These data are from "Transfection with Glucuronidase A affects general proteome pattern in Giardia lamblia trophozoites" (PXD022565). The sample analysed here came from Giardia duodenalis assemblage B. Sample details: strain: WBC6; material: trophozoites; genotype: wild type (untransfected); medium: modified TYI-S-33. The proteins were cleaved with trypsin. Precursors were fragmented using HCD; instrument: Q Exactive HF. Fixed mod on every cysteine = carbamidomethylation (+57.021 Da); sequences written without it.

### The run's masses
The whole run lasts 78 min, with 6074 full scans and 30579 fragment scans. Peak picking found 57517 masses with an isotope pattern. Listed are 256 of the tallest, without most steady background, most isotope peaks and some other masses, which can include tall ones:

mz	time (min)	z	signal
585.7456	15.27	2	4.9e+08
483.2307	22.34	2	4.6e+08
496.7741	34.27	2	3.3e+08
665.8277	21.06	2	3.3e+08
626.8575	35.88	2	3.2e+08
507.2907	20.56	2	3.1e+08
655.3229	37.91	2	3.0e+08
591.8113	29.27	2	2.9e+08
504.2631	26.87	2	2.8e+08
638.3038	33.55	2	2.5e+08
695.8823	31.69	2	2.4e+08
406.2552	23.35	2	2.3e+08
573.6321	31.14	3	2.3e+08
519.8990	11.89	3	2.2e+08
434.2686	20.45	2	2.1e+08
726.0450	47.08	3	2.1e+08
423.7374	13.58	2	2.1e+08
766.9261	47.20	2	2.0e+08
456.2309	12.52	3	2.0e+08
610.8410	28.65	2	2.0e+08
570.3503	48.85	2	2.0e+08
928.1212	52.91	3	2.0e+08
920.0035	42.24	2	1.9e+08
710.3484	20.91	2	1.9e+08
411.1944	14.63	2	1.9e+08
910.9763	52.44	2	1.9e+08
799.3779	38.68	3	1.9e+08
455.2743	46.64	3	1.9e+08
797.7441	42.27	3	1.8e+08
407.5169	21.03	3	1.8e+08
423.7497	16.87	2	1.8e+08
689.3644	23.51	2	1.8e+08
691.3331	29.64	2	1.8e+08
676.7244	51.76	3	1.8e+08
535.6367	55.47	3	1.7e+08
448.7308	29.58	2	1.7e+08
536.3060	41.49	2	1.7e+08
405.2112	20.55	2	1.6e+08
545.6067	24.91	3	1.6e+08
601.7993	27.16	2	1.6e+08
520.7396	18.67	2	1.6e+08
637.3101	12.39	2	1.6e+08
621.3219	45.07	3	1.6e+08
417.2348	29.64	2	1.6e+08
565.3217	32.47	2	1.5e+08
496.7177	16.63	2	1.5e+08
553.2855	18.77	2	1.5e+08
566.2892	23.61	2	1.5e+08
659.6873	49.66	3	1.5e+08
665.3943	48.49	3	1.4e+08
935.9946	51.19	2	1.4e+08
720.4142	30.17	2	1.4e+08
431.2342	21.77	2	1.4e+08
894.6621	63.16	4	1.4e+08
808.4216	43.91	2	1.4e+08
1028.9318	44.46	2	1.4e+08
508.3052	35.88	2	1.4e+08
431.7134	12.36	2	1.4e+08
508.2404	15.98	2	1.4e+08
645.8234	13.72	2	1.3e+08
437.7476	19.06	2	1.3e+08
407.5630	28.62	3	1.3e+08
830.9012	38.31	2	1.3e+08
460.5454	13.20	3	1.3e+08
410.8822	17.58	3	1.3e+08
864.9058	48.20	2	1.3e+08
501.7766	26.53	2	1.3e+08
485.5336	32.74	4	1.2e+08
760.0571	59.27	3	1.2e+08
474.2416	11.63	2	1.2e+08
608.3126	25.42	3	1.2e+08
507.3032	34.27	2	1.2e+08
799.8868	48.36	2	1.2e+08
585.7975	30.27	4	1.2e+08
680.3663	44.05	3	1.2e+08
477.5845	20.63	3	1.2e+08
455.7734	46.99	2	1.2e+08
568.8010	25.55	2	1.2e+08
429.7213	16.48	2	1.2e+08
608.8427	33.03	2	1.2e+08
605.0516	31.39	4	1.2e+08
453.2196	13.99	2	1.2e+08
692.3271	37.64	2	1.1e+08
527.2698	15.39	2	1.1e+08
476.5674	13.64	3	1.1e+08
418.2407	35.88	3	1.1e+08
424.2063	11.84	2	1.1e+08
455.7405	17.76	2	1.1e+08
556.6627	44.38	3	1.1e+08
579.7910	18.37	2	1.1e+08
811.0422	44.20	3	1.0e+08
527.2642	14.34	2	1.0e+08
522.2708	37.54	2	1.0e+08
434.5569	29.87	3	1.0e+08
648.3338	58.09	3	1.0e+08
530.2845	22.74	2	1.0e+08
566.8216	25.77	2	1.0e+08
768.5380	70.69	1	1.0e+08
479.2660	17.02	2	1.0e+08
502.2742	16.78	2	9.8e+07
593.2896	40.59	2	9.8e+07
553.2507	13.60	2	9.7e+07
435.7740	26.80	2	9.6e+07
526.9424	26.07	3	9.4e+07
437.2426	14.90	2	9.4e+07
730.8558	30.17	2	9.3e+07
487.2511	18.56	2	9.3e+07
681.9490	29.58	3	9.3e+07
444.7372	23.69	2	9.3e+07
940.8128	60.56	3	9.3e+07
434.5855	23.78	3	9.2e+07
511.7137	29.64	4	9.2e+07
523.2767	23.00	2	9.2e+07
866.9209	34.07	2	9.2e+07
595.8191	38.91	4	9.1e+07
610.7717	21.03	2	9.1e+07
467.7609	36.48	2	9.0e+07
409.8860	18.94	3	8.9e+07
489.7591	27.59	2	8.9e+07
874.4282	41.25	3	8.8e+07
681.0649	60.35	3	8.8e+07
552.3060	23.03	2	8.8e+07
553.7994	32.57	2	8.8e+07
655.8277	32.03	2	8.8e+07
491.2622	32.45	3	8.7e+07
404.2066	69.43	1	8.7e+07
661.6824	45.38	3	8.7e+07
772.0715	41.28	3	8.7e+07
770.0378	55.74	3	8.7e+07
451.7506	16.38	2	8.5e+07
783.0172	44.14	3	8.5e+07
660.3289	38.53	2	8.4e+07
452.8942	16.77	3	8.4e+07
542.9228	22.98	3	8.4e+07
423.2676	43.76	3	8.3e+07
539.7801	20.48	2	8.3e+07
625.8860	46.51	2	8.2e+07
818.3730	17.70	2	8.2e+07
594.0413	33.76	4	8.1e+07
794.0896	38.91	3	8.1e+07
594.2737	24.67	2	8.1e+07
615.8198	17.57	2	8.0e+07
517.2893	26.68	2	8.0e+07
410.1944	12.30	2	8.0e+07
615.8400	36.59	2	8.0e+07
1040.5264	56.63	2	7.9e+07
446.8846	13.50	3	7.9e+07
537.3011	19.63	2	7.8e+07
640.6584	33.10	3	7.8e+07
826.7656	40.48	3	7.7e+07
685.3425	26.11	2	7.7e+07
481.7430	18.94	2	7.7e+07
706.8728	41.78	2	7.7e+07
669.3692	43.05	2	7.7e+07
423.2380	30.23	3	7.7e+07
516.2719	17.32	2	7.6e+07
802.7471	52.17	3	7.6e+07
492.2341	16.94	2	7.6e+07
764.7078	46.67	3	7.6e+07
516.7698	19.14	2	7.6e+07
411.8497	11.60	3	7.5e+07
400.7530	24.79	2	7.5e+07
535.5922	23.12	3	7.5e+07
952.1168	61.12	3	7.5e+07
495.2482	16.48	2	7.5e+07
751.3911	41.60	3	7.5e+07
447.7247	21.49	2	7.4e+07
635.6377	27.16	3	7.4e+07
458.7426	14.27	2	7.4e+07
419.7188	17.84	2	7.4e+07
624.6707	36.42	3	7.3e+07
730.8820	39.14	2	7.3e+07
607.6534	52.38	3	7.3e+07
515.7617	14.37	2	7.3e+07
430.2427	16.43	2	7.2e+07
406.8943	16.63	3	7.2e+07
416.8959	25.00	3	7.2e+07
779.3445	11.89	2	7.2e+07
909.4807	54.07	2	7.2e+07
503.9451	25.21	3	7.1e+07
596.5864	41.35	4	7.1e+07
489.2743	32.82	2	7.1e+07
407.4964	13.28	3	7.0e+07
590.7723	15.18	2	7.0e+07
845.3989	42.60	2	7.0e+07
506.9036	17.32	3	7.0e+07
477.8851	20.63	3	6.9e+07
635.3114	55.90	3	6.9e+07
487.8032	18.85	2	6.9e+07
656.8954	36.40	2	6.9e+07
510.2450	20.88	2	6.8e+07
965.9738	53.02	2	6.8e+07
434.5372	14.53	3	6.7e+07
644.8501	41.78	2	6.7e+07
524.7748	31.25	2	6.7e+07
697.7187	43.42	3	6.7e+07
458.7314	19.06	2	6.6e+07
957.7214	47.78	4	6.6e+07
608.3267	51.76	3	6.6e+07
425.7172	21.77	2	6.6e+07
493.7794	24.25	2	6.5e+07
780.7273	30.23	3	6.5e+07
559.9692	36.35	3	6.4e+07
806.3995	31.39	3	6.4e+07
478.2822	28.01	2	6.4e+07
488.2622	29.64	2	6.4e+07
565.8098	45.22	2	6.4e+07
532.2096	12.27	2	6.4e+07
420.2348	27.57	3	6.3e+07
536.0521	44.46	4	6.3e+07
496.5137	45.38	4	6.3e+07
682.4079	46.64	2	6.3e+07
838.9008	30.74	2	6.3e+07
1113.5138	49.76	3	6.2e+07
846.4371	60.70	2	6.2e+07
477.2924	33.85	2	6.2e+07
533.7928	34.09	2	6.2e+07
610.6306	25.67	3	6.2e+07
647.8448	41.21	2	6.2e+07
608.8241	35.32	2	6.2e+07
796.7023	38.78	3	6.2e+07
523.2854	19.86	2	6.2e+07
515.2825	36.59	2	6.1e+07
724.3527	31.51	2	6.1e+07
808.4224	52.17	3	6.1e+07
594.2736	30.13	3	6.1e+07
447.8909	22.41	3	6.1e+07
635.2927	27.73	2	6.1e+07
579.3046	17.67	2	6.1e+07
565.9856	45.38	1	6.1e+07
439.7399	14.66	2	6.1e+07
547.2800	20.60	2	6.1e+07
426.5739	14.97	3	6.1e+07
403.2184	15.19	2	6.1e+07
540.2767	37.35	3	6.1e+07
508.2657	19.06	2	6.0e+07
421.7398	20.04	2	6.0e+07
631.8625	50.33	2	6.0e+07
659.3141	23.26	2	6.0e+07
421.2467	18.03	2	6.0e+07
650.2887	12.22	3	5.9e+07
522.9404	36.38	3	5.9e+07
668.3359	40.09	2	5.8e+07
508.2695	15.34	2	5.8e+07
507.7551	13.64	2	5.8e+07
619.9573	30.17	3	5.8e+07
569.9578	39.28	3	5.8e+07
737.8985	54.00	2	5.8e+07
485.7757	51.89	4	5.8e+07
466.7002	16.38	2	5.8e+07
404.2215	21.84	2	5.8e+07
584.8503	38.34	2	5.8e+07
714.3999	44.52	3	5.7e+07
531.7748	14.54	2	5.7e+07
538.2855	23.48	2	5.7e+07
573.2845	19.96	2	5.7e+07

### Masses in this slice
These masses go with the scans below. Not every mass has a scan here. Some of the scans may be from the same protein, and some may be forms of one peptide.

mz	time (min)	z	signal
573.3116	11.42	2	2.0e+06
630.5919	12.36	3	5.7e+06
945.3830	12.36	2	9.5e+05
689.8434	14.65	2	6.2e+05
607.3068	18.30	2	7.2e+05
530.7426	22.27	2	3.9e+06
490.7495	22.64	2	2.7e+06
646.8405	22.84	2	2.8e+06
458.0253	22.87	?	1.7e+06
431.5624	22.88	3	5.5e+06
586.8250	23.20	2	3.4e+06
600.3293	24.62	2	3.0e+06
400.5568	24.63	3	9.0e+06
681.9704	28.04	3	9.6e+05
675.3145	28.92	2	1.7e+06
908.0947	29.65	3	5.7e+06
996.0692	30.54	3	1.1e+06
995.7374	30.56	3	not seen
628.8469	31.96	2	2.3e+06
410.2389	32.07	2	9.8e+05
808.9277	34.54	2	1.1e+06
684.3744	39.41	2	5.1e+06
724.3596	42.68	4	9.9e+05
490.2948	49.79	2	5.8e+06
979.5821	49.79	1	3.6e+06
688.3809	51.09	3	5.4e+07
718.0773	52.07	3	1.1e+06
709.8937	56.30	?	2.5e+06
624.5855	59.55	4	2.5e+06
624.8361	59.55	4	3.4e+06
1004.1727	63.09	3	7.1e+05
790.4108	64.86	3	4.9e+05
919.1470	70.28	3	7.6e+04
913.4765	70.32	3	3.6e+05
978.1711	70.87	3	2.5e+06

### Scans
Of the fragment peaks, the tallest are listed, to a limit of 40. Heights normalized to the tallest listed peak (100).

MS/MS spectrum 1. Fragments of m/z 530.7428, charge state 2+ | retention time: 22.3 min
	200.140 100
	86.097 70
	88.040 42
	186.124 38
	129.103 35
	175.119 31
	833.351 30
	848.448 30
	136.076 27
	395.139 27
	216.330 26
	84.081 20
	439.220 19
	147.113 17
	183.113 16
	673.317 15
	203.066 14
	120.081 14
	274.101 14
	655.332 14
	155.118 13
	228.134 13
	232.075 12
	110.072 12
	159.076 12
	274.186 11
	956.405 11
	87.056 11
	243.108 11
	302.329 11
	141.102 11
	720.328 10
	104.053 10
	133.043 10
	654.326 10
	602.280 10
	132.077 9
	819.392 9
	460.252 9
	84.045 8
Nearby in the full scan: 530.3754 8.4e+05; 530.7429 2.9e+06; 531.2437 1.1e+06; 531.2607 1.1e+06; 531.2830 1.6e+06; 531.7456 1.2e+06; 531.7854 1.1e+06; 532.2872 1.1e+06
Peak labels:
immonium E-H2O: 84.05
immonium K-NH3: 84.08
immonium L/I: 86.10
a1: 87.06
y1-H2O: 129.10
immonium C(cam): 133.04
immonium Y: 136.08
y1: 147.11
a2: 200.14
b2: 228.13
internal CAY: 395.14
y3: 439.22
y4: 602.28
y5: 673.32
y6: 833.35
Peptide call: NICAYYEK
Match confidence: firm
Lower-ranked matches: none in contention

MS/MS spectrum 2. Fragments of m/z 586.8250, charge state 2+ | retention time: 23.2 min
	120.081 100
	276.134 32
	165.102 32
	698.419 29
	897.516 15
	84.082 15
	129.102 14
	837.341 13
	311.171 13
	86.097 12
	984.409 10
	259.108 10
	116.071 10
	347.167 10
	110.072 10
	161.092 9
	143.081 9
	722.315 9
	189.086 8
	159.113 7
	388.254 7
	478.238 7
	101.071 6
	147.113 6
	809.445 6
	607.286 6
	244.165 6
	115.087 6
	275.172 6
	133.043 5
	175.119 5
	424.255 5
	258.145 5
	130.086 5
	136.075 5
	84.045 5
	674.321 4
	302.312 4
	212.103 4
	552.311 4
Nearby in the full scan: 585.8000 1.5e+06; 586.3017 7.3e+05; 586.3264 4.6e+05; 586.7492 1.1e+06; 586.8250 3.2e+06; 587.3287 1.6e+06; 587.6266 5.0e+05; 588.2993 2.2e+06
Peak labels:
immonium Q-NH3: 84.05
immonium K-NH3: 84.08
immonium L/I: 86.10
immonium Q: 101.07
immonium F: 120.08
y1-H2O: 129.10
y1-NH3: 130.09
y1: 147.11
internal PN: 212.10
y2-NH3: 258.15
b2-NH3: 259.11
y2: 275.17
b2: 276.13
internal PNV: 311.17
b3: 347.17
y3: 388.25
internal PNVI: 424.26
internal PNVIQ: 552.31
y6: 698.42
y7-NH3: 809.45
y8: 897.52
Peptide call: FQAQPNVIQK
Match confidence: firm
Lower-ranked matches: none in contention

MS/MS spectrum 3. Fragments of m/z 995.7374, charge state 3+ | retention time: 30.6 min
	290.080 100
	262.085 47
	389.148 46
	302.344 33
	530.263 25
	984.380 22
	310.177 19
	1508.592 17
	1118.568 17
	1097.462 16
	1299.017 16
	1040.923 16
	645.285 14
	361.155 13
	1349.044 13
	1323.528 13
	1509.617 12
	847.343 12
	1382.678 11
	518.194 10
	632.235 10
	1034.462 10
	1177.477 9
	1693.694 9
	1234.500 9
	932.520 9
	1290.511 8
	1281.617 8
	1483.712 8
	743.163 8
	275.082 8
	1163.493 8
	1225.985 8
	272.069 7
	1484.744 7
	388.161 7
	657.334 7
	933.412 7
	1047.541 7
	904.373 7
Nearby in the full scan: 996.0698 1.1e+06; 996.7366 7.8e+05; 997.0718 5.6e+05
Peak labels:
a2: 262.09
b2-H2O: 272.07
internal NC: 275.08
b2: 290.08
y2: 310.18
a3: 361.16
internal NCL: 388.16
b3: 389.15
b4: 518.19
y4: 530.26
b5: 632.24
y5: 645.29
y14²⁺: 847.34
y15²⁺: 904.37
y7: 933.41
y16²⁺: 984.38
y8: 1034.46
y17²⁺: 1040.92
y18²⁺: 1097.46
y9: 1163.49
y19²⁺: 1177.48
y20-NH3²⁺: 1225.99
y20²⁺: 1234.50
y21-NH3²⁺: 1290.51
y21²⁺: 1299.02
y10: 1323.53
y12: 1508.59
y14: 1693.69
Peptide call: CEVENCLLCNGQGQCETCKDGYYK
Match confidence: firm
Lower-ranked matches: none in contention

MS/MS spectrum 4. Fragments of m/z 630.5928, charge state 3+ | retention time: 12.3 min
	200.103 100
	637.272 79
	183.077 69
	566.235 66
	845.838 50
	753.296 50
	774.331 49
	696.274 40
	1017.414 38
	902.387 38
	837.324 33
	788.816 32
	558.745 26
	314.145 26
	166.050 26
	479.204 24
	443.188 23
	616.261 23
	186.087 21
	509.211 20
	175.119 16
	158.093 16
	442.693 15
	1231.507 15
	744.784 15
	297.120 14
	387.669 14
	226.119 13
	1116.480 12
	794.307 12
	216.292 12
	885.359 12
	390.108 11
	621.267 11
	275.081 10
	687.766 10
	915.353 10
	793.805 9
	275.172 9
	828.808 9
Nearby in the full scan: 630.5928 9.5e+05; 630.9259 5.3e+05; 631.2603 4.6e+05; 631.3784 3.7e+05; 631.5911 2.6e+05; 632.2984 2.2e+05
Peak labels:
y1-NH3: 158.09
y1: 175.12
b2-NH3: 183.08
internal NA: 186.09
b2: 200.10
internal NC: 275.08
b3-NH3: 297.12
b3: 314.15
y7²⁺: 387.67
internal NCD: 390.11
y8-H2O²⁺: 442.69
y8-NH3²⁺: 443.19
y4: 479.20
y9²⁺: 509.21
y10²⁺: 558.75
y5: 566.24
y11²⁺: 616.26
y6: 637.27
y12-NH3²⁺: 687.77
y12²⁺: 696.27
y13-NH3²⁺: 744.78
y13²⁺: 753.30
y7: 774.33
y14²⁺: 788.82
y15-NH3²⁺: 837.32
y15²⁺: 845.84
y8-NH3: 885.36
y8: 902.39
y9: 1017.41
y10: 1116.48
y11: 1231.51
Peptide call: AQNANCDVDQHASGCSR
Match confidence: firm
Lower-ranked matches: none in contention

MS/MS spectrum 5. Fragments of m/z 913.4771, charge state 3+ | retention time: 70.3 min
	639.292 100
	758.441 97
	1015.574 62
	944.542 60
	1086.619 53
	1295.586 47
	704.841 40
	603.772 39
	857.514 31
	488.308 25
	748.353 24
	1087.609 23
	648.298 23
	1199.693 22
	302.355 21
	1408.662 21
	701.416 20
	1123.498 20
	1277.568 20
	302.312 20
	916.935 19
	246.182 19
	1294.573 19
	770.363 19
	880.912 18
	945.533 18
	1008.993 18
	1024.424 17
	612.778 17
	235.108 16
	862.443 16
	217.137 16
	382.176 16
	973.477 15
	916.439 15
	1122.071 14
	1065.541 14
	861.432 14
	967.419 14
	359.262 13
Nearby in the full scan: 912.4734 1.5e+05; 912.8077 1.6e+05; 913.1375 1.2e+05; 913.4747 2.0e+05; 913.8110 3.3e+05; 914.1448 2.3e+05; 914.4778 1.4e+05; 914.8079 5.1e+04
Peak labels:
y2: 246.18
y3: 359.26
y4: 488.31
y6: 701.42
y7: 758.44
y8: 857.51
y9: 944.54
b9: 967.42
y10: 1015.57
b10: 1024.42
y11: 1086.62
b11: 1123.50
y12: 1199.69
b13-H2O: 1277.57
b13: 1295.59
b14: 1408.66
Peptide call: YDGGAQDIFGVTALMIAASVGNVEIVK
Match confidence: firm
Lower-ranked matches: none in contention

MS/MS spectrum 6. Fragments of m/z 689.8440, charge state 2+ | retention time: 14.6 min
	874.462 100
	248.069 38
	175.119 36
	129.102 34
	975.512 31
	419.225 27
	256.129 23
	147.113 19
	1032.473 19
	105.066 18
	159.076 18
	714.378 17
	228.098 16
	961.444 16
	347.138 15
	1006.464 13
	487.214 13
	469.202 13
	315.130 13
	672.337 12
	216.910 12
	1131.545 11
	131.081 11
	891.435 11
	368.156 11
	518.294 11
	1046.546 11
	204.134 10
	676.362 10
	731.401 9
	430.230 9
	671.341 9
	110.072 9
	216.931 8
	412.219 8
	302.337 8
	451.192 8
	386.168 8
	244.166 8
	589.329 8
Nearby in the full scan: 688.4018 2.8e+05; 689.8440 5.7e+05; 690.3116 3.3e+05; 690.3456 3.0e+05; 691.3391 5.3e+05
Peak labels:
y1-H2O: 129.10
a2: 131.08
y1: 147.11
b2: 159.08
y2: 204.13
b3-H2O: 228.10
b4-H2O: 315.13
b5-H2O: 386.17
y4: 419.23
b6-H2O: 487.21
y5: 518.29
y6: 589.33
y7: 676.36
y9: 874.46
y10: 975.51
y11: 1046.55
Peptide call: ASSSATPTSAVSQGK
Match confidence: firm
Lower-ranked matches: none in contention
Probably co-isolated: SCVASCPANSTPK [z=2] - y2 244.17, b2 248.07, b3 347.14, y7 714.38, y9 961.44, y10 1032.47, y11 1131.55

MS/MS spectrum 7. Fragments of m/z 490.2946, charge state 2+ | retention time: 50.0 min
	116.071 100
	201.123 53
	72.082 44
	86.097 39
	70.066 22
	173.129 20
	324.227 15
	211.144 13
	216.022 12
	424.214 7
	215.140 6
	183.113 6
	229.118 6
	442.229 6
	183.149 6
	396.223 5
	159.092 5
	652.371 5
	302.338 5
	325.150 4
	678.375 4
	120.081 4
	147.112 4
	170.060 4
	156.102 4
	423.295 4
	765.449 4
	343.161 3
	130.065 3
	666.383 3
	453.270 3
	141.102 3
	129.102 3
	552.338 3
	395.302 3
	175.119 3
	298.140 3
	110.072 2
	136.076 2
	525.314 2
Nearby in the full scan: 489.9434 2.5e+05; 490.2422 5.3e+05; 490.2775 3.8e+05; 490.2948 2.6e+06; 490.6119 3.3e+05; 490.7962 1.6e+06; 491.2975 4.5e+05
Peak labels:
immonium P: 70.07
immonium V: 72.08
immonium L/I: 86.10
y1: 116.07
internal PL-CO: 183.15
a2: 201.12
internal PL: 211.14
y2: 215.14
b2: 229.12
internal PLL: 324.23
b4-H2O: 325.15
b4: 343.16
y4-H2O: 423.30
b5-H2O: 424.21
b5: 442.23
b7: 652.37
b8: 765.45
Peptide call: EVGGVPLLVP
Match confidence: firm
Lower-ranked matches: none in contention

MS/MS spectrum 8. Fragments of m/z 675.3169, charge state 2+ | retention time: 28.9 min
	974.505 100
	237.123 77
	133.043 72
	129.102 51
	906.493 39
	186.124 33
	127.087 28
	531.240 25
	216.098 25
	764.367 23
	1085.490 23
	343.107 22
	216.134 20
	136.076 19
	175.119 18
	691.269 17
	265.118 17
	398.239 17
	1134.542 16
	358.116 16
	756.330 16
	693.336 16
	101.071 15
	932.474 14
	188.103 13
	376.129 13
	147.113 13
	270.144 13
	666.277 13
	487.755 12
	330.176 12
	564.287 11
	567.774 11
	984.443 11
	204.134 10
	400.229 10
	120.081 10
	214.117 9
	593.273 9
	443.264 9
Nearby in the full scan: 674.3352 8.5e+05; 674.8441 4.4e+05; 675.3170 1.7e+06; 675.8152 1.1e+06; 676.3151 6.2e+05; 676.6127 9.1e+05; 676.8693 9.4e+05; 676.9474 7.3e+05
Peak labels:
immonium Q: 101.07
immonium F: 120.08
immonium C(cam): 133.04
y1: 175.12
a2: 188.10
b2: 216.10
b3-H2O: 358.12
b3: 376.13
y8²⁺: 487.76
y4: 564.29
y9²⁺: 567.77
y5: 693.34
y6: 764.37
y8: 974.51
y9: 1134.54
Peptide call: NTCPLAEQFNR
Match confidence: firm
Lower-ranked matches: none in contention
Probably co-isolated: TYTDLYNNMSK [z=2] - y1 147.11, b2 265.12, y5 593.27, y6 756.33, y8 984.44, y9 1085.49

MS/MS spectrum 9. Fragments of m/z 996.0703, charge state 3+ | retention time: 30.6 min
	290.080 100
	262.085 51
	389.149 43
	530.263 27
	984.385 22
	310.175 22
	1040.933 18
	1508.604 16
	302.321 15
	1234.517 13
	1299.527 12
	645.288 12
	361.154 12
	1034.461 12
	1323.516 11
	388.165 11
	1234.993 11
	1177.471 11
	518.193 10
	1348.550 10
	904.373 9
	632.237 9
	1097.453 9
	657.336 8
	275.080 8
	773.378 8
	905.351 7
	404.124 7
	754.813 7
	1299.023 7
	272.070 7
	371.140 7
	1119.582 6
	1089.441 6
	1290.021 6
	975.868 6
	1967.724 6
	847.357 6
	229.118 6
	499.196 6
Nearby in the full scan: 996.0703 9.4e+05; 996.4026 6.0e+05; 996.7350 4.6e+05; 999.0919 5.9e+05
Peak labels:
internal EV: 229.12
a2: 262.09
b2-H2O: 272.07
internal NC: 275.08
b2: 290.08
y2: 310.18
a3: 361.15
b3-H2O: 371.14
internal NCL: 388.17
b3: 389.15
internal ENC: 404.12
b4: 518.19
y4: 530.26
b5: 632.24
y5: 645.29
y12²⁺: 754.81
y6: 773.38
y14²⁺: 847.36
y15²⁺: 904.37
b7: 905.35
y16-NH3²⁺: 975.87
y16²⁺: 984.39
y8: 1034.46
y17²⁺: 1040.93
y18²⁺: 1097.45
y19²⁺: 1177.47
y20²⁺: 1234.52
y21-H2O²⁺: 1290.02
y21²⁺: 1299.02
y21²⁺ M+1: 1299.53
y10: 1323.52
y22²⁺: 1348.55
y12: 1508.60
Peptide call: CEVENCLLCNGQGQCETCKDGYYK picked at isotope +1
Match confidence: firm
Lower-ranked matches: none in contention

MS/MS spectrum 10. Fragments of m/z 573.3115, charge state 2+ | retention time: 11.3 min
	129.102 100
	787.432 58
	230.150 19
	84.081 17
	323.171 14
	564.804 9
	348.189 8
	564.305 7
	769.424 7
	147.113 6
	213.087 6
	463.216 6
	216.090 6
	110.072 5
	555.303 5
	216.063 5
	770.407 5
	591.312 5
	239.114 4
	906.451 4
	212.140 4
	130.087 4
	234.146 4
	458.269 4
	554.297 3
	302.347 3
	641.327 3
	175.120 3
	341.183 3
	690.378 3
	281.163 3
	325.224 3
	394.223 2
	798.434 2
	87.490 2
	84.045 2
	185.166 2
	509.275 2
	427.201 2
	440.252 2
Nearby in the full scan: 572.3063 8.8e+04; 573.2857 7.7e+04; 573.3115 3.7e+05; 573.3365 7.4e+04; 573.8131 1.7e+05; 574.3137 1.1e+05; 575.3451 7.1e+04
Peak labels:
immonium K-NH3: 84.08
y1-H2O: 129.10
y1-NH3: 130.09
y1: 147.11
internal TK-H2O: 212.14
b2-H2O: 213.09
internal TK: 230.15
y2: 234.15
internal KPV: 325.22
b3-H2O: 341.18
y3: 348.19
y7²⁺: 394.22
internal PVKD: 440.25
y8²⁺: 458.27
y4: 463.22
internal PVKDN: 554.30
precursor-H2O²⁺: 564.31
precursor-NH3²⁺: 564.80
y5: 591.31
internal PVKDNS: 641.33
y6: 690.38
y7-H2O: 769.42
y7-NH3: 770.41
y7: 787.43
b7: 798.43
Peptide call: (ac)-STKPVKDNSK
Match confidence: firm
Lower-ranked matches: none in contention

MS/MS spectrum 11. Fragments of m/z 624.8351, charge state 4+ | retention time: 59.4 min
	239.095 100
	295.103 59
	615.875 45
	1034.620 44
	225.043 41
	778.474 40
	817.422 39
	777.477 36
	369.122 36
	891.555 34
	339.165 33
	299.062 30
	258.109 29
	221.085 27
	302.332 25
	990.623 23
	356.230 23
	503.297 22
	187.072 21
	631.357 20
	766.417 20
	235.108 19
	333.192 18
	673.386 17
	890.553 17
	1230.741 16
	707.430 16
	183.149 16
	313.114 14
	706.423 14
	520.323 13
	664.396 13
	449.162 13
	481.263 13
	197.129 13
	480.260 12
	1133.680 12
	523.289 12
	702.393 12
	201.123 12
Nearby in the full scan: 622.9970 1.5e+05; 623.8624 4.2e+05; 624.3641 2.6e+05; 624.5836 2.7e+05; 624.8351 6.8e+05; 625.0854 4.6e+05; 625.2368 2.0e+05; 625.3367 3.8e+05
Peak labels:
b3: 356.23
internal DFGE: 449.16
b4: 503.30
y11²⁺: 615.88
b5: 631.36
y5: 664.40
y12²⁺: 673.39
b6: 702.39
y14²⁺: 766.42
y6: 777.48
y6 M+1: 778.47
b7: 817.42
y9: 1034.62
y10: 1133.68
y11: 1230.74
Peptide call: KQVFQADFGEDPVGSIIEFLKK picked at isotope +1
Match confidence: firm
Lower-ranked matches: none in contention

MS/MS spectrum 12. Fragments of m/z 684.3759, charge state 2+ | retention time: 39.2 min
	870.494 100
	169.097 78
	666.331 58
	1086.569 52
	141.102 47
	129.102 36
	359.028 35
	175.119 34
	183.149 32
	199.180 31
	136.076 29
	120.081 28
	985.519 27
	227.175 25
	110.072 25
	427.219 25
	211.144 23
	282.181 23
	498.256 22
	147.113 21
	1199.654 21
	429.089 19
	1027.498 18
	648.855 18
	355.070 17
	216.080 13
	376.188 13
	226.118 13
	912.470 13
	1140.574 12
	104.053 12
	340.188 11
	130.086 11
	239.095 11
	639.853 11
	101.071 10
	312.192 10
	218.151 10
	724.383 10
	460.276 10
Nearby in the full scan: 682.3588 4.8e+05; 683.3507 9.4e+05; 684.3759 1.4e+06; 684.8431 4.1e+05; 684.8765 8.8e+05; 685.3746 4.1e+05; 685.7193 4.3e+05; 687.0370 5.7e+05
Peak labels:
y1-H2O: 129.10
y1-NH3: 130.09
a2: 141.10
y1: 147.11
b2: 169.10
internal PL-CO: 183.15
internal PL: 211.14
y2: 218.15
b3: 282.18
internal PLT: 312.19
internal PLTD: 427.22
y4: 460.28
b5: 498.26
y12-H2O²⁺: 639.85
y12²⁺: 648.86
y8: 870.49
y9: 985.52
y10: 1086.57
y11: 1199.65
Peptide call: APLTDPALEELAK
Match confidence: firm
Lower-ranked matches: none in contention

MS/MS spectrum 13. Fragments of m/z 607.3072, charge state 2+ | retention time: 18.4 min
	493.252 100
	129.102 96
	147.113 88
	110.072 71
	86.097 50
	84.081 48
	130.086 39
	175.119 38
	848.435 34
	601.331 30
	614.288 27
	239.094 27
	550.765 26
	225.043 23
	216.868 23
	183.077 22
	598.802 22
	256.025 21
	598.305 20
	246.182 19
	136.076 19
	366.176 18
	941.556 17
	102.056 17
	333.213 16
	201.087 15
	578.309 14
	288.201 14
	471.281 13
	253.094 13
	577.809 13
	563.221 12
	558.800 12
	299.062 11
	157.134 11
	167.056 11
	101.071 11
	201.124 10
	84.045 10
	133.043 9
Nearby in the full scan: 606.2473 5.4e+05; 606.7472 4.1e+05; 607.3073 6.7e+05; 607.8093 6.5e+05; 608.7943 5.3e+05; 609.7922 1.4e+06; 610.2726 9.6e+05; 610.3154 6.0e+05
Peak labels:
immonium E-H2O: 84.05
immonium K-NH3: 84.08
immonium L/I: 86.10
immonium E: 102.06
immonium H: 110.07
y1-H2O: 129.10
y1-NH3: 130.09
y1: 147.11
a2: 201.12
y2: 246.18
internal DH: 253.09
y3: 333.21
b3: 366.18
y9²⁺: 493.25
y10²⁺: 550.77
precursor-H2O²⁺: 598.31
precursor-H2O²⁺ M+1: 598.80
y8: 848.44
Peptide call: LDHGDTLESVK
Match confidence: firm
Lower-ranked matches: none in contention

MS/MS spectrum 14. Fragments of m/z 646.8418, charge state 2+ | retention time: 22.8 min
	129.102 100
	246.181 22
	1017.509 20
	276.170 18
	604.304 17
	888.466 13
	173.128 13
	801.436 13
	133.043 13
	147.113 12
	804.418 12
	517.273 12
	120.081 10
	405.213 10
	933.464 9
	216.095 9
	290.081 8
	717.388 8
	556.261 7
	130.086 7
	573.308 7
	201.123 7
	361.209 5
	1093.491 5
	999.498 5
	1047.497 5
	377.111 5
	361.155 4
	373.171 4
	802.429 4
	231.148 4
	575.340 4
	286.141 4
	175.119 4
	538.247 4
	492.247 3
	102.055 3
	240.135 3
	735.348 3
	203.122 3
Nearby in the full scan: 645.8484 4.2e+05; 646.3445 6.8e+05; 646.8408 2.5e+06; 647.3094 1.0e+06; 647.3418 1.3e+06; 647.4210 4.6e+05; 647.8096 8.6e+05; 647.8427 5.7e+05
Peak labels:
immonium E: 102.06
immonium F: 120.08
y1-H2O: 129.10
y1-NH3: 130.09
y1: 147.11
y2: 246.18
b2: 276.17
y3: 361.21
b3: 405.21
b4: 492.25
internal PETID: 556.26
y10²⁺: 573.31
y5: 575.34
y7: 801.44
y8: 888.47
y9-H2O: 999.50
y9: 1017.51
b9: 1047.50
Peptide call: FKESPETIDVK
Match confidence: firm
Lower-ranked matches: none in contention
Probably co-isolated: SLCESISPSASR [z=2] - y1 175.12, b2 201.12, b3 361.16, y5 517.27, y6 604.30, y7 717.39, y8 804.42, y9 933.46, y10 1093.49

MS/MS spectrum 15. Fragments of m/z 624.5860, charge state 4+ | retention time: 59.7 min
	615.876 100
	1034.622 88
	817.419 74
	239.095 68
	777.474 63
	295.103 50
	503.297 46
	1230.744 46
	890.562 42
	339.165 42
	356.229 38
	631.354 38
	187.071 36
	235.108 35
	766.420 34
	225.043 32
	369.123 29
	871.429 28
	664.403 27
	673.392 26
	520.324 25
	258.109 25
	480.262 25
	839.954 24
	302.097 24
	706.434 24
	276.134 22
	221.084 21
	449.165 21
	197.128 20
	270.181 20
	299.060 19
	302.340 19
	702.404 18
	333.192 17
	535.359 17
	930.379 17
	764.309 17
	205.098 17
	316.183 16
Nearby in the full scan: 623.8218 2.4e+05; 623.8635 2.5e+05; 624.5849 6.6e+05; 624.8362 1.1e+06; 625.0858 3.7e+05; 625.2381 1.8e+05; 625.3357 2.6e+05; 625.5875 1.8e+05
Peak labels:
internal AD: 187.07
internal PV: 197.13
internal FG: 205.10
internal FQ: 276.13
internal GED: 302.10
b5²⁺: 316.18
b3: 356.23
internal DFGE: 449.17
b4: 503.30
y4: 535.36
y11²⁺: 615.88
b5: 631.35
y5: 664.40
y12²⁺: 673.39
y14²⁺: 766.42
b7: 817.42
y15²⁺: 839.95
y7: 890.56
y9: 1034.62
y11: 1230.74
Peptide call: KQVFQADFGEDPVGSIIEFLKK
Match confidence: firm
Lower-ranked matches: none in contention

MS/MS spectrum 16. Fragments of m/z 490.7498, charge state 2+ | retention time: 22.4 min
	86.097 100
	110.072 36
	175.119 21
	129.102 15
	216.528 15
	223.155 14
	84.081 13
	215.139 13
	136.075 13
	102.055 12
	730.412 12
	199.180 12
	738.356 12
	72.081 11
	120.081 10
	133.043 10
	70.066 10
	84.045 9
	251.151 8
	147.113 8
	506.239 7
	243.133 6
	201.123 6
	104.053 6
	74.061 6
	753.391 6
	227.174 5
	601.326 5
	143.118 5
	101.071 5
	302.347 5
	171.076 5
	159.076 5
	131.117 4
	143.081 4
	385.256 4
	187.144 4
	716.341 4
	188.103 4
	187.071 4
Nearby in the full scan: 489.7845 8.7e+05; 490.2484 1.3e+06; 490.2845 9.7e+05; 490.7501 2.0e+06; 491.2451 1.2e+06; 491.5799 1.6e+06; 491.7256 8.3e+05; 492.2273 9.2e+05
Peak labels:
immonium E-H2O: 84.05
immonium K-NH3: 84.08
immonium L/I: 86.10
immonium E: 102.06
y1-H2O: 129.10
immonium Y: 136.08
y1: 147.11
y2-NH3: 201.12
a2: 215.14
b2: 243.13
y6: 738.36
Peptide call: LEDIEYAK
Match confidence: good
Lower-ranked matches: none in contention

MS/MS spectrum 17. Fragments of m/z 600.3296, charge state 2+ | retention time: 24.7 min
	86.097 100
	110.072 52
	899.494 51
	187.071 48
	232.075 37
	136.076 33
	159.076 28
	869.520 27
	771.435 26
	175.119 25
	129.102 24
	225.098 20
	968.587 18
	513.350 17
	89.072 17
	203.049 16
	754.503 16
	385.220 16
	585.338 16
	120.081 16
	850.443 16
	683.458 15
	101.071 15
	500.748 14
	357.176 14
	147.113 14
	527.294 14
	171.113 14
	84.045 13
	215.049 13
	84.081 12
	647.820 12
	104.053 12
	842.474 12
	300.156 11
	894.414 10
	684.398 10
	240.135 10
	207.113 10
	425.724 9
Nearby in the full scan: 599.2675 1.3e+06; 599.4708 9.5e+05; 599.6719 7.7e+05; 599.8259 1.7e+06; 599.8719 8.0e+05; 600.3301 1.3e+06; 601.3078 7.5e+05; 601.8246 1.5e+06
Peak labels:
immonium K-NH3: 84.08
immonium L/I: 86.10
y1: 175.12
b2: 232.08
y4: 513.35
y6: 683.46
y8: 869.52
y9: 968.59
Peptide call: ACVDAGLPIKR
Match confidence: good
Lower-ranked matches: none in contention
Probably co-isolated: DALGASVSLHTK [z=2] - y1 147.11, b2 187.07, b3 300.16, b4 357.18, y3 385.22, y5 585.34, y7 771.44, y8 842.47, y9 899.49

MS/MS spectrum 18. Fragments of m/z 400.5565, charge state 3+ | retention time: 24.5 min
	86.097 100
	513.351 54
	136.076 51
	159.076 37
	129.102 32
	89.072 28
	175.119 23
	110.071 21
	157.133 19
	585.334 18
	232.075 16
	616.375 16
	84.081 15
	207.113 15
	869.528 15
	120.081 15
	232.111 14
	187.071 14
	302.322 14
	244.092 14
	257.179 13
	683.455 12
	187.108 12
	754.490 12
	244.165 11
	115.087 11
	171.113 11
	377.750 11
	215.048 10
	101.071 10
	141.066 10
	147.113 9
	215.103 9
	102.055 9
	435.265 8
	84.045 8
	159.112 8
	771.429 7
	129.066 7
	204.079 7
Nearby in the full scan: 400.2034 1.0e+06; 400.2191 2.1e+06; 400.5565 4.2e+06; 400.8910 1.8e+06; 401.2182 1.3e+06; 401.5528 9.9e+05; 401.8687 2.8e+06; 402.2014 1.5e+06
The same neutral mass as scan 17, in a different charge state and at about the same time. Shared peaks include that scan's b2, y1, y4, y6 and y8.
Peak labels:
immonium K-NH3: 84.08
immonium L/I: 86.10
y1: 175.12
a2: 204.08
b2: 232.08
internal DAG: 244.09
y4²⁺: 257.18
y7²⁺: 377.75
y8²⁺: 435.27
y4: 513.35
y6: 683.46
y7: 754.49
y8: 869.53
Peptide call: ACVDAGLPIKR
Match confidence: firm
Lower-ranked matches: none in contention

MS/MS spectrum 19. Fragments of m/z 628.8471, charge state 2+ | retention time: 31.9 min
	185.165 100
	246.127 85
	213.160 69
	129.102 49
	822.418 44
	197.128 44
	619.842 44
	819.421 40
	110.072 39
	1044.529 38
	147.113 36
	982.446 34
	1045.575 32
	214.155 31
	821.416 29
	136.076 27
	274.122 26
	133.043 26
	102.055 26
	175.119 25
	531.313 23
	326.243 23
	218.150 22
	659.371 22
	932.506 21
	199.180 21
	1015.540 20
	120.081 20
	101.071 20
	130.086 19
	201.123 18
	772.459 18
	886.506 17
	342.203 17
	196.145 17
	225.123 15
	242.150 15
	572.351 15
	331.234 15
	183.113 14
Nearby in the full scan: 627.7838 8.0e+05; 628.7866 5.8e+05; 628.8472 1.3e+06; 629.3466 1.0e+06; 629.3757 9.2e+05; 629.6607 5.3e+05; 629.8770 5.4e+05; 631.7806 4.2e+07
Peak labels:
a1: 101.07
immonium E: 102.06
y1-H2O: 129.10
y1-NH3: 130.09
y1: 147.11
y2-NH3: 201.12
a2: 214.16
y2: 218.15
b2-NH3: 225.12
b2: 242.15
y3: 331.23
y5: 531.31
precursor-H2O²⁺: 619.84
y6: 659.37
y7: 772.46
y8: 886.51
y9: 1015.54
Peptide call: QLENLQAELAK
Match confidence: firm
Lower-ranked matches: none in contention

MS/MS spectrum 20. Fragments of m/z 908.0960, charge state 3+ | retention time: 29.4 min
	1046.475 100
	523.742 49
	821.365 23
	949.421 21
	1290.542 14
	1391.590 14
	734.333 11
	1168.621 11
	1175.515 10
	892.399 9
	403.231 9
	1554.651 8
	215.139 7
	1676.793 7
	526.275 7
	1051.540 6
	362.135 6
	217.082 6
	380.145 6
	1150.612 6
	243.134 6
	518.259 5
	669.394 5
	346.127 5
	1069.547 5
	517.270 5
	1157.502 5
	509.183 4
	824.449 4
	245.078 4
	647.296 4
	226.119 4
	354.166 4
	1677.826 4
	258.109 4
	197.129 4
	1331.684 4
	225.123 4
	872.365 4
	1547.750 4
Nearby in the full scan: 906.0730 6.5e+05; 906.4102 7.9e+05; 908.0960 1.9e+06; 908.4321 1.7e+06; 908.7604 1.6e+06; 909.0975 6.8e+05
Peak labels:
internal PV: 197.13
a2: 215.14
internal TD: 217.08
b2-H2O: 225.12
internal PGA: 226.12
b2: 243.13
internal DE: 245.08
internal EQ: 258.11
b3-H2O: 354.17
internal YTD-H2O: 362.14
internal YTD: 380.15
y3: 403.23
internal YTDE: 509.18
y4: 518.26
y10²⁺: 523.74
b10-H2O²⁺: 526.28
y5: 647.30
y6: 734.33
y7: 821.37
b7: 824.45
y8: 892.40
y9: 949.42
y10: 1046.48
b10-H2O: 1051.54
b10: 1069.55
b11-H2O: 1150.61
y11-H2O: 1157.50
b11: 1168.62
y11: 1175.52
y12: 1290.54
b12: 1331.68
y13: 1391.59
b14: 1547.75
y14: 1554.65
b15: 1676.79
Peptide call: ELEQKPVGSTVYTDEPGASSEDLDR
Match confidence: firm
Lower-ranked matches: none in contention

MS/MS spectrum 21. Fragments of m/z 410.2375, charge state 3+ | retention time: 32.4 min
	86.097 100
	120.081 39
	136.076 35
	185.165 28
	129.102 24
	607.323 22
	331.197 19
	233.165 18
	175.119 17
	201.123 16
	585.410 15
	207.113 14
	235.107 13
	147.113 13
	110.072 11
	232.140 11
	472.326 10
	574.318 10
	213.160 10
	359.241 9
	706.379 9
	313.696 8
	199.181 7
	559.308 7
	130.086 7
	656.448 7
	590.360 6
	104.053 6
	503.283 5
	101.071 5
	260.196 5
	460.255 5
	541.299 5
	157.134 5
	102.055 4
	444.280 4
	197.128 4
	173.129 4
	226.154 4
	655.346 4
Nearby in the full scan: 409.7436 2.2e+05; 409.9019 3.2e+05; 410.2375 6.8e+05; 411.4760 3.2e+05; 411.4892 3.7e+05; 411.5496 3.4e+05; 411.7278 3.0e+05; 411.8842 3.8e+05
Peak labels:
immonium L/I: 86.10
immonium E: 102.06
y1-H2O: 129.10
y1-NH3: 130.09
y1: 147.11
b2: 226.15
y2: 260.20
y4: 503.28
b5: 541.30
y5: 574.32
Peptide call: PKVTDIANELK picked at isotope +1
Match confidence: good
Lower-ranked matches: none in contention
Protein: Putative annexin repeat protein (QR46_3708, A0A132NQN7)

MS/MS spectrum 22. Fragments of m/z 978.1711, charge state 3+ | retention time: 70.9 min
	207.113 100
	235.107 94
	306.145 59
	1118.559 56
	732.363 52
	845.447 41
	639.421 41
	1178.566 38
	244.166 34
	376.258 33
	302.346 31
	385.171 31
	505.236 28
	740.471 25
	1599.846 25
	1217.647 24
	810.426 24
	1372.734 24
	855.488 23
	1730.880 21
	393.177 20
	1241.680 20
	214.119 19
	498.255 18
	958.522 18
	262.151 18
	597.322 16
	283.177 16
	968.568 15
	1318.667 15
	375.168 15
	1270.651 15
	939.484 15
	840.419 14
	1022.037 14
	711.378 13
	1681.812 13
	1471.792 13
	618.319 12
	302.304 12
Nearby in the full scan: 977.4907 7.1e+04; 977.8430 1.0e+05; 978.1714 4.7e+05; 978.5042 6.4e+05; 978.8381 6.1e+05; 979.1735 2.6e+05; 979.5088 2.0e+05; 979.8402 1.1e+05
Peak labels:
b2: 214.12
y2: 262.15
y4: 505.24
y5: 618.32
y6: 732.36
b8: 840.42
y7: 845.45
b9: 939.48
y8: 958.52
y9: 1118.56
y10: 1217.65
y11: 1318.67
y14: 1681.81
Peptide call: VNAANLEQVAAGITDFTVCLLNLNESR
Match confidence: firm
Lower-ranked matches: none in contention
Probably co-isolated: SFASPSAEIVNVMGAVMCLLDTPGKLPK [z=3] - b2 235.11, y2 244.17, b3 306.15, b4 393.18, y6 639.42, y8 855.49, y12 1372.73, y13 1471.79, y15 1599.85

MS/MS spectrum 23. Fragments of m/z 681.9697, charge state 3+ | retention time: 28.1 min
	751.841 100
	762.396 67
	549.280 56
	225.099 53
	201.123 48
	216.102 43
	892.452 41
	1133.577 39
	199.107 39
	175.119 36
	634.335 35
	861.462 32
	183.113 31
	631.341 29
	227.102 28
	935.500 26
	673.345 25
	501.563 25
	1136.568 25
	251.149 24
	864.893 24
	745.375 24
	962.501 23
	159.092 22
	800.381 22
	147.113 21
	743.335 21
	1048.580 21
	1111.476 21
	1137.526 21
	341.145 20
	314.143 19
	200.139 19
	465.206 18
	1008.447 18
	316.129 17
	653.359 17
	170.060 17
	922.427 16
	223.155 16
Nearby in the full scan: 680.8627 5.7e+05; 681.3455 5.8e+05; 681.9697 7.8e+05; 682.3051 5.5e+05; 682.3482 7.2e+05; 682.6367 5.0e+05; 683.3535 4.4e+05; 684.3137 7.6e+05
Peak labels:
immonium W: 159.09
y1: 175.12
b2: 316.13
y4: 549.28
y12-NH3²⁺: 743.34
y12²⁺: 751.84
y6: 800.38
y14²⁺: 864.89
Peptide call: WEPEPYNDNVNHPNYR
Match confidence: good
Lower-ranked matches: none in contention
Protein: Uncharacterized protein (QR46_1914, A0A132NVI2)

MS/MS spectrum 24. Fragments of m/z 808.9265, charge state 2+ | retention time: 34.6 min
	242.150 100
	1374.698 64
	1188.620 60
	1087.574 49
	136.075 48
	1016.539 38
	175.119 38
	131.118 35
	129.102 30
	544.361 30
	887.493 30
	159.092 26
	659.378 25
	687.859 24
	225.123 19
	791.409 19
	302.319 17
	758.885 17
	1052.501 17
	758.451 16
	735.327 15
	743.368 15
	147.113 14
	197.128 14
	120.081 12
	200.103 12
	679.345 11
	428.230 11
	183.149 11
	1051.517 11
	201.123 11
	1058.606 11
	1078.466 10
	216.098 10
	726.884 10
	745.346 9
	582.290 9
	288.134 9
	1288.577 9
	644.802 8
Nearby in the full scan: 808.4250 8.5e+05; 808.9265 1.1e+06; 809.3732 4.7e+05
Peak labels:
immonium W: 159.09
y1: 175.12
b2-NH3: 225.12
b2: 242.15
internal WT: 288.13
b3: 428.23
y4: 544.36
y5: 659.38
y11-NH3²⁺: 679.35
y11²⁺: 687.86
y12-NH3²⁺: 743.37
y6: 758.45
y7: 887.49
y8: 1016.54
y9: 1087.57
y10: 1188.62
y11: 1374.70
Peptide call: LQWTAEEVDQKLR picked at isotope +1
Match confidence: firm
Lower-ranked matches: none in contention

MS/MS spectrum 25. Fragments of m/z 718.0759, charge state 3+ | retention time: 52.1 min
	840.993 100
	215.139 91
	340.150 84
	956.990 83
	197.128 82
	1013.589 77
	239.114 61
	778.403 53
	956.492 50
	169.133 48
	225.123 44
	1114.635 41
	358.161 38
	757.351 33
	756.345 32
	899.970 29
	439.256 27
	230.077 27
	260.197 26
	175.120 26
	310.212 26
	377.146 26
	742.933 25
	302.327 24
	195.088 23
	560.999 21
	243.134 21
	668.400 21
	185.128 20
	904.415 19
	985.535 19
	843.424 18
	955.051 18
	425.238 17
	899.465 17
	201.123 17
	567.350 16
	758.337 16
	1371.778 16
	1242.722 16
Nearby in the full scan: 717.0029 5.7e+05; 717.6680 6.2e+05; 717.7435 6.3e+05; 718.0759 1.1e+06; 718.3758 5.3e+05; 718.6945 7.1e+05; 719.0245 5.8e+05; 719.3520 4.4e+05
Peak labels:
internal PV-CO: 169.13
internal AL: 185.13
internal PV: 197.13
a2: 215.14
b2-H2O: 225.12
b2: 243.13
y2: 260.20
internal LPV: 310.21
b3-H2O: 340.15
b3: 358.16
internal DLPV: 425.24
internal IDLP: 439.26
internal PVLEK: 567.35
internal PVLEKT: 668.40
y13²⁺: 742.93
y15²⁺: 840.99
y17²⁺: 955.05
y9: 1013.59
y10: 1114.64
y11: 1242.72
y12: 1371.78
Peptide call: EIDLPVLEKTPEETALILK picked at isotope +1
Match confidence: firm
Lower-ranked matches: none in contention

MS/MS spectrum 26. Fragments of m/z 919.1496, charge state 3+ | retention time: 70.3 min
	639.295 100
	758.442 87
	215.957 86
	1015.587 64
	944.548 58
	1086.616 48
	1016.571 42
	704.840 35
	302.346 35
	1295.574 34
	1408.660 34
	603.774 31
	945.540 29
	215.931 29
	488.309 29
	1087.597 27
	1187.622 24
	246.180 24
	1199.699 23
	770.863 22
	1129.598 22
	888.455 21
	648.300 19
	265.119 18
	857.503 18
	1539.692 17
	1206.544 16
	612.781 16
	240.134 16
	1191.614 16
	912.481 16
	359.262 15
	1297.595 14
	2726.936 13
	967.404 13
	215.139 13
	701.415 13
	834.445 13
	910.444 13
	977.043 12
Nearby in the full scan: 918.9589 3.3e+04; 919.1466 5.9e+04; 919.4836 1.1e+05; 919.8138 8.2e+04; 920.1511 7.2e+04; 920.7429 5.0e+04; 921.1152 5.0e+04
Peak labels:
y2: 246.18
y3: 359.26
y4: 488.31
y6: 701.42
y7: 758.44
y8: 857.50
y9: 944.55
b9: 967.40
y10: 1015.59
y11: 1086.62
y12: 1199.70
b12-H2O: 1206.54
b13: 1295.57
b14: 1408.66
Peptide call: YDGGAQDIFGVTALM(ox)IAASVGNVEIVK picked at isotope +1
Match confidence: good
Lower-ranked matches: none in contention

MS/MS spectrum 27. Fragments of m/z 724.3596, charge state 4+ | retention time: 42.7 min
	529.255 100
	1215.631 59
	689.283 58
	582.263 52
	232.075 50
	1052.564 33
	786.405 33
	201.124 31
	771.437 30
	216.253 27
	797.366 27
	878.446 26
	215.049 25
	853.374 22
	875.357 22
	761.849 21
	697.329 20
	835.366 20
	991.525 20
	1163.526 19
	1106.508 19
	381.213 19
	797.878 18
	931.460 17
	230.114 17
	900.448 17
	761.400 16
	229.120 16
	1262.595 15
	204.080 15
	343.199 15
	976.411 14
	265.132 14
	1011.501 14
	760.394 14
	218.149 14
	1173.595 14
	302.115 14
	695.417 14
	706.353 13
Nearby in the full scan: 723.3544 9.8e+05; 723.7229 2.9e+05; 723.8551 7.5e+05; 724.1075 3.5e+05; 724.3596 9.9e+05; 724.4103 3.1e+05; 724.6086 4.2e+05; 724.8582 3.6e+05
Peak labels:
y6: 771.44
y13²⁺: 786.41
b9-H2O: 835.37
b9: 853.37
y15²⁺: 900.45
y10: 1262.60
Peptide call: AGHNLSEGSIQPMPVLFDNDPELERK picked at isotope +1
Match confidence: tentative
Lower-ranked matches: none in contention

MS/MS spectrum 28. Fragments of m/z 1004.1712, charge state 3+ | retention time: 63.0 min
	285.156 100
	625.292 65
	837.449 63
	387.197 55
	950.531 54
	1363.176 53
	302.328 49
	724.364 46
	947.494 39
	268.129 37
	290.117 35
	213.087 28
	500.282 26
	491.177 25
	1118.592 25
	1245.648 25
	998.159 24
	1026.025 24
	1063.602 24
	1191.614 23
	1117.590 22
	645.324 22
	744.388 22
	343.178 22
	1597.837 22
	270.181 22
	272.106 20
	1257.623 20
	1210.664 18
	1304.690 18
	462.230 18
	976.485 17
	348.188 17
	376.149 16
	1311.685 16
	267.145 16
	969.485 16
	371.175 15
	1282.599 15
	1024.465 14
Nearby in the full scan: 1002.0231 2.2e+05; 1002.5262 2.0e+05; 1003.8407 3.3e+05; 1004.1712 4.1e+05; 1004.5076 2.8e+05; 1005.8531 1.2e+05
Peak labels:
b3-H2O: 272.11
b3: 290.12
y4: 348.19
b4-H2O: 371.18
y5: 462.23
y6: 625.29
y7: 724.36
y8: 837.45
y9: 950.53
precursor-NH3³⁺: 998.16
y10: 1063.60
y11: 1210.66
y15: 1597.84
Peptide call: MGTVGDLEEVHMIQGTTFLILVYNGGSK picked at isotope +1
Match confidence: good
Lower-ranked matches: MGTVGDLEEVHMIQ(deam)GTTFLILVYNGGSK (speculative)
The 1 Da shift has two readings: isotope or deamidation.

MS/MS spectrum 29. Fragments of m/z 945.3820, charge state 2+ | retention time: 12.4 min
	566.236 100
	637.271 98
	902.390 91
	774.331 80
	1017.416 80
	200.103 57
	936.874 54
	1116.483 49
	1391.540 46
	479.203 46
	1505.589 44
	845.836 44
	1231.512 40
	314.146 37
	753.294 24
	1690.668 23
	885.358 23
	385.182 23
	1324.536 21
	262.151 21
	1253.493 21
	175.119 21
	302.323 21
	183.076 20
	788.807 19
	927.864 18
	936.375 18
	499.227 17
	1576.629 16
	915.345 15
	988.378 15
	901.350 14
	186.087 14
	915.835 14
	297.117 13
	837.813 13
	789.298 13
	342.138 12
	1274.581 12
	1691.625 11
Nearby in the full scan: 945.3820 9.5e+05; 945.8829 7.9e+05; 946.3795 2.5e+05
The same neutral mass as scan 4, at another charge and at about the same time. Recurring here: that scan's y7, y8, y9, y10, y11, y13²⁺, y14²⁺ and y15²⁺.
Peak labels:
y1: 175.12
b2-NH3: 183.08
internal NA: 186.09
b2: 200.10
y2: 262.15
b3-NH3: 297.12
b3: 314.15
b4: 385.18
y4: 479.20
b5: 499.23
y5: 566.24
y6: 637.27
y13²⁺: 753.29
y7: 774.33
y14²⁺: 788.81
y15²⁺: 845.84
y8-NH3: 885.36
y16-NH3²⁺: 901.35
y8: 902.39
precursor-H2O²⁺: 936.38
precursor-NH3²⁺: 936.87
b9: 988.38
y9: 1017.42
y10: 1116.48
y11: 1231.51
b11: 1253.49
b12: 1324.54
y12: 1391.54
y13: 1505.59
y14: 1576.63
y15: 1690.67
Peptide call: AQNANCDVDQHASGCSR
Match confidence: firm
Lower-ranked matches: none in contention

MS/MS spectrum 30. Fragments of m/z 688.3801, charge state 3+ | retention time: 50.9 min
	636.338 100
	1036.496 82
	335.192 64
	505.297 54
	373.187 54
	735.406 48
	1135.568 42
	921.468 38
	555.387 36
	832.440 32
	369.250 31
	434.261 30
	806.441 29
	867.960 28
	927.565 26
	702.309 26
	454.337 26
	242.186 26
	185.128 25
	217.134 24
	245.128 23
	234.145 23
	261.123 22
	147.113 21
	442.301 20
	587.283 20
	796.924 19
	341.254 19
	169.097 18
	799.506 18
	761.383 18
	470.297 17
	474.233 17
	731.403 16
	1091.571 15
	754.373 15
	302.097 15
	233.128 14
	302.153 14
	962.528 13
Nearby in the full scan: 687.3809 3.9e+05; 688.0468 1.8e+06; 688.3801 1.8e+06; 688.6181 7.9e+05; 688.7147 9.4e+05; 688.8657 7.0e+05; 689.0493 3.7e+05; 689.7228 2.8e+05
Peak labels: none
Peptide call: no peptide assigned
Seems to contain ions of: LKVLTPFQVDDAVMAVTSK [z=3] - y1 147.11, y2 234.15, b2 242.19, y3 335.19, b3 341.25, y4 434.26, b4 454.34, y5 505.30, b5 555.39, y6 636.34, y7 735.41, b7 799.51, y8 806.44, y9 921.47, b8 927.57, y10 1036.50, y11 1135.57

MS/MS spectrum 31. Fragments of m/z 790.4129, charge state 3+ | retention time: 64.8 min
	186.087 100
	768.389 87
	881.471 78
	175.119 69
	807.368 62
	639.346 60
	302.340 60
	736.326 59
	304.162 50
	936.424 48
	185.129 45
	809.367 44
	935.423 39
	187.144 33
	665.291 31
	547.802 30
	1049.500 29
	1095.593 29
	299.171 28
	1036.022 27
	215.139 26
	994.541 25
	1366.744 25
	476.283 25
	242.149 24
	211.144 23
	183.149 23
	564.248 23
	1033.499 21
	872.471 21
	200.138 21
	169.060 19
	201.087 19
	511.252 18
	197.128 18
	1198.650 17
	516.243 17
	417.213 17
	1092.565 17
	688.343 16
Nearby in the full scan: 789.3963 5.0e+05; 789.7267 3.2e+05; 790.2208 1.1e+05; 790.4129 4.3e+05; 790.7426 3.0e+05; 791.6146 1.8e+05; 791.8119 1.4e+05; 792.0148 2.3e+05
Peak labels:
b2-NH3: 169.06
y1: 175.12
internal AL: 185.13
b2: 186.09
internal LT-CO: 187.14
internal LT-H2O: 197.13
internal LT: 215.14
b3: 299.17
y4: 476.28
y5: 639.35
b12²⁺: 688.34
y6: 768.39
y7: 881.47
y17²⁺: 1036.02
y18²⁺: 1092.57
y9: 1095.59
y12: 1366.74
Peptide call: ANLYEQFHSALTLLEYTTVR
Match confidence: firm
Lower-ranked matches: none in contention
Protein: Uncharacterized protein (QR46_1215, A0A132NXI8)

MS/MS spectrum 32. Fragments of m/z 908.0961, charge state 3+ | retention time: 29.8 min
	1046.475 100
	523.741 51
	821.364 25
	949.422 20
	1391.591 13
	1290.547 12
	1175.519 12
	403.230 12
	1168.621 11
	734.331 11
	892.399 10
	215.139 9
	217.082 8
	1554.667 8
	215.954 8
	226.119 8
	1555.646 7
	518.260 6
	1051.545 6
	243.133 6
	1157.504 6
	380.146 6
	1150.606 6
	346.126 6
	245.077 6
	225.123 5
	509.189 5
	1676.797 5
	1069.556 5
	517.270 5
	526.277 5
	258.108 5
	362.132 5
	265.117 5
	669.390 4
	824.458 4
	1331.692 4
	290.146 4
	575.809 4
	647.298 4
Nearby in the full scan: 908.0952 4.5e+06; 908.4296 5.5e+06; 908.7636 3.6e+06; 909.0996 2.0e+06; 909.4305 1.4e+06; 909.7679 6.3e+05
The same precursor as scan 20 and at about the same time. The peaks in common include that scan's y8, y9, y10, y10²⁺, y11, y12, y13 and y14.
Peak labels:
a2: 215.14
internal TD: 217.08
b2-H2O: 225.12
internal PGA: 226.12
b2: 243.13
internal DE: 245.08
internal EQ: 258.11
internal YT: 265.12
y2: 290.15
internal TDE: 346.13
internal YTD-H2O: 362.13
internal YTD: 380.15
y3: 403.23
internal YTDE: 509.19
y4: 518.26
y10²⁺: 523.74
b10-H2O²⁺: 526.28
b11-H2O²⁺: 575.81
y5: 647.30
y6: 734.33
y7: 821.36
b7: 824.46
y8: 892.40
y9: 949.42
y10: 1046.48
b10-H2O: 1051.55
b10: 1069.56
b11-H2O: 1150.61
y11-H2O: 1157.50
b11: 1168.62
y11: 1175.52
y12: 1290.55
b12: 1331.69
y13: 1391.59
y14: 1554.67
b15: 1676.80
Peptide call: ELEQKPVGSTVYTDEPGASSEDLDR
Match confidence: firm
Lower-ranked matches: none in contention

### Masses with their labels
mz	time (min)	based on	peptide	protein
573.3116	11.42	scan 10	(ac)-STKPVKDNSK	-
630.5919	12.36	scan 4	AQNANCDVDQHASGCSR	-
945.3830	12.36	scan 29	AQNANCDVDQHASGCSR	-
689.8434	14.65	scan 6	ASSSATPTSAVSQGK	-
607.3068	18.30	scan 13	LDHGDTLESVK	-
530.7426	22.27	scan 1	NICAYYEK	-
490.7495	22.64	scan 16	LEDIEYAK	-
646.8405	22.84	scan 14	FKESPETIDVK	-
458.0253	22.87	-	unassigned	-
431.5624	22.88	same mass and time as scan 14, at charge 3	FKESPETIDVK	-
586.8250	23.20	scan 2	FQAQPNVIQK	-
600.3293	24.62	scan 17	ACVDAGLPIKR	-
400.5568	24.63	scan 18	ACVDAGLPIKR	-
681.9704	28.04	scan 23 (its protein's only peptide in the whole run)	WEPEPYNDNVNHPNYR	Uncharacterized protein (A0A132NVI2) (rests on one peptide)
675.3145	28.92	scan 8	NTCPLAEQFNR	-
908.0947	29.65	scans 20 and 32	ELEQKPVGSTVYTDEPGASSEDLDR	-
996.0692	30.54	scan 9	CEVENCLLCNGQGQCETCKDGYYK picked at isotope +1	-
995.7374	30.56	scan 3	CEVENCLLCNGQGQCETCKDGYYK	-
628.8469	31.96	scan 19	QLENLQAELAK	-
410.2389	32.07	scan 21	PKVTDIANELK picked at isotope +1	Putative annexin repeat protein (A0A132NQN7)
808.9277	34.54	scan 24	LQWTAEEVDQKLR picked at isotope +1	-
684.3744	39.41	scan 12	APLTDPALEELAK	-
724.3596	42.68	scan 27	AGHNLSEGSIQPMPVLFDNDPELERK picked at isotope +1 (uncertain)	-
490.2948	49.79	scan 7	EVGGVPLLVP	-
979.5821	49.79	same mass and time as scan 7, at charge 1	EVGGVPLLVP	-
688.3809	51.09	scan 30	unassigned	-
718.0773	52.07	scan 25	EIDLPVLEKTPEETALILK picked at isotope +1	-
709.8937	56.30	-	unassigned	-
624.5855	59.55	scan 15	KQVFQADFGEDPVGSIIEFLKK	-
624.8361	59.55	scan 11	KQVFQADFGEDPVGSIIEFLKK picked at isotope +1	-
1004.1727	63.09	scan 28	MGTVGDLEEVHMIQGTTFLILVYNGGSK picked at isotope +1	-
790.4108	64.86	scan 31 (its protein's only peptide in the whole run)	ANLYEQFHSALTLLEYTTVR	Uncharacterized protein (A0A132NXI8) (rests on one peptide)
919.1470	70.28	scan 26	YDGGAQDIFGVTALM(ox)IAASVGNVEIVK picked at isotope +1	-
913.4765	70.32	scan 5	YDGGAQDIFGVTALMIAASVGNVEIVK	-
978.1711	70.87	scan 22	VNAANLEQVAAGITDFTVCLLNLNESR	-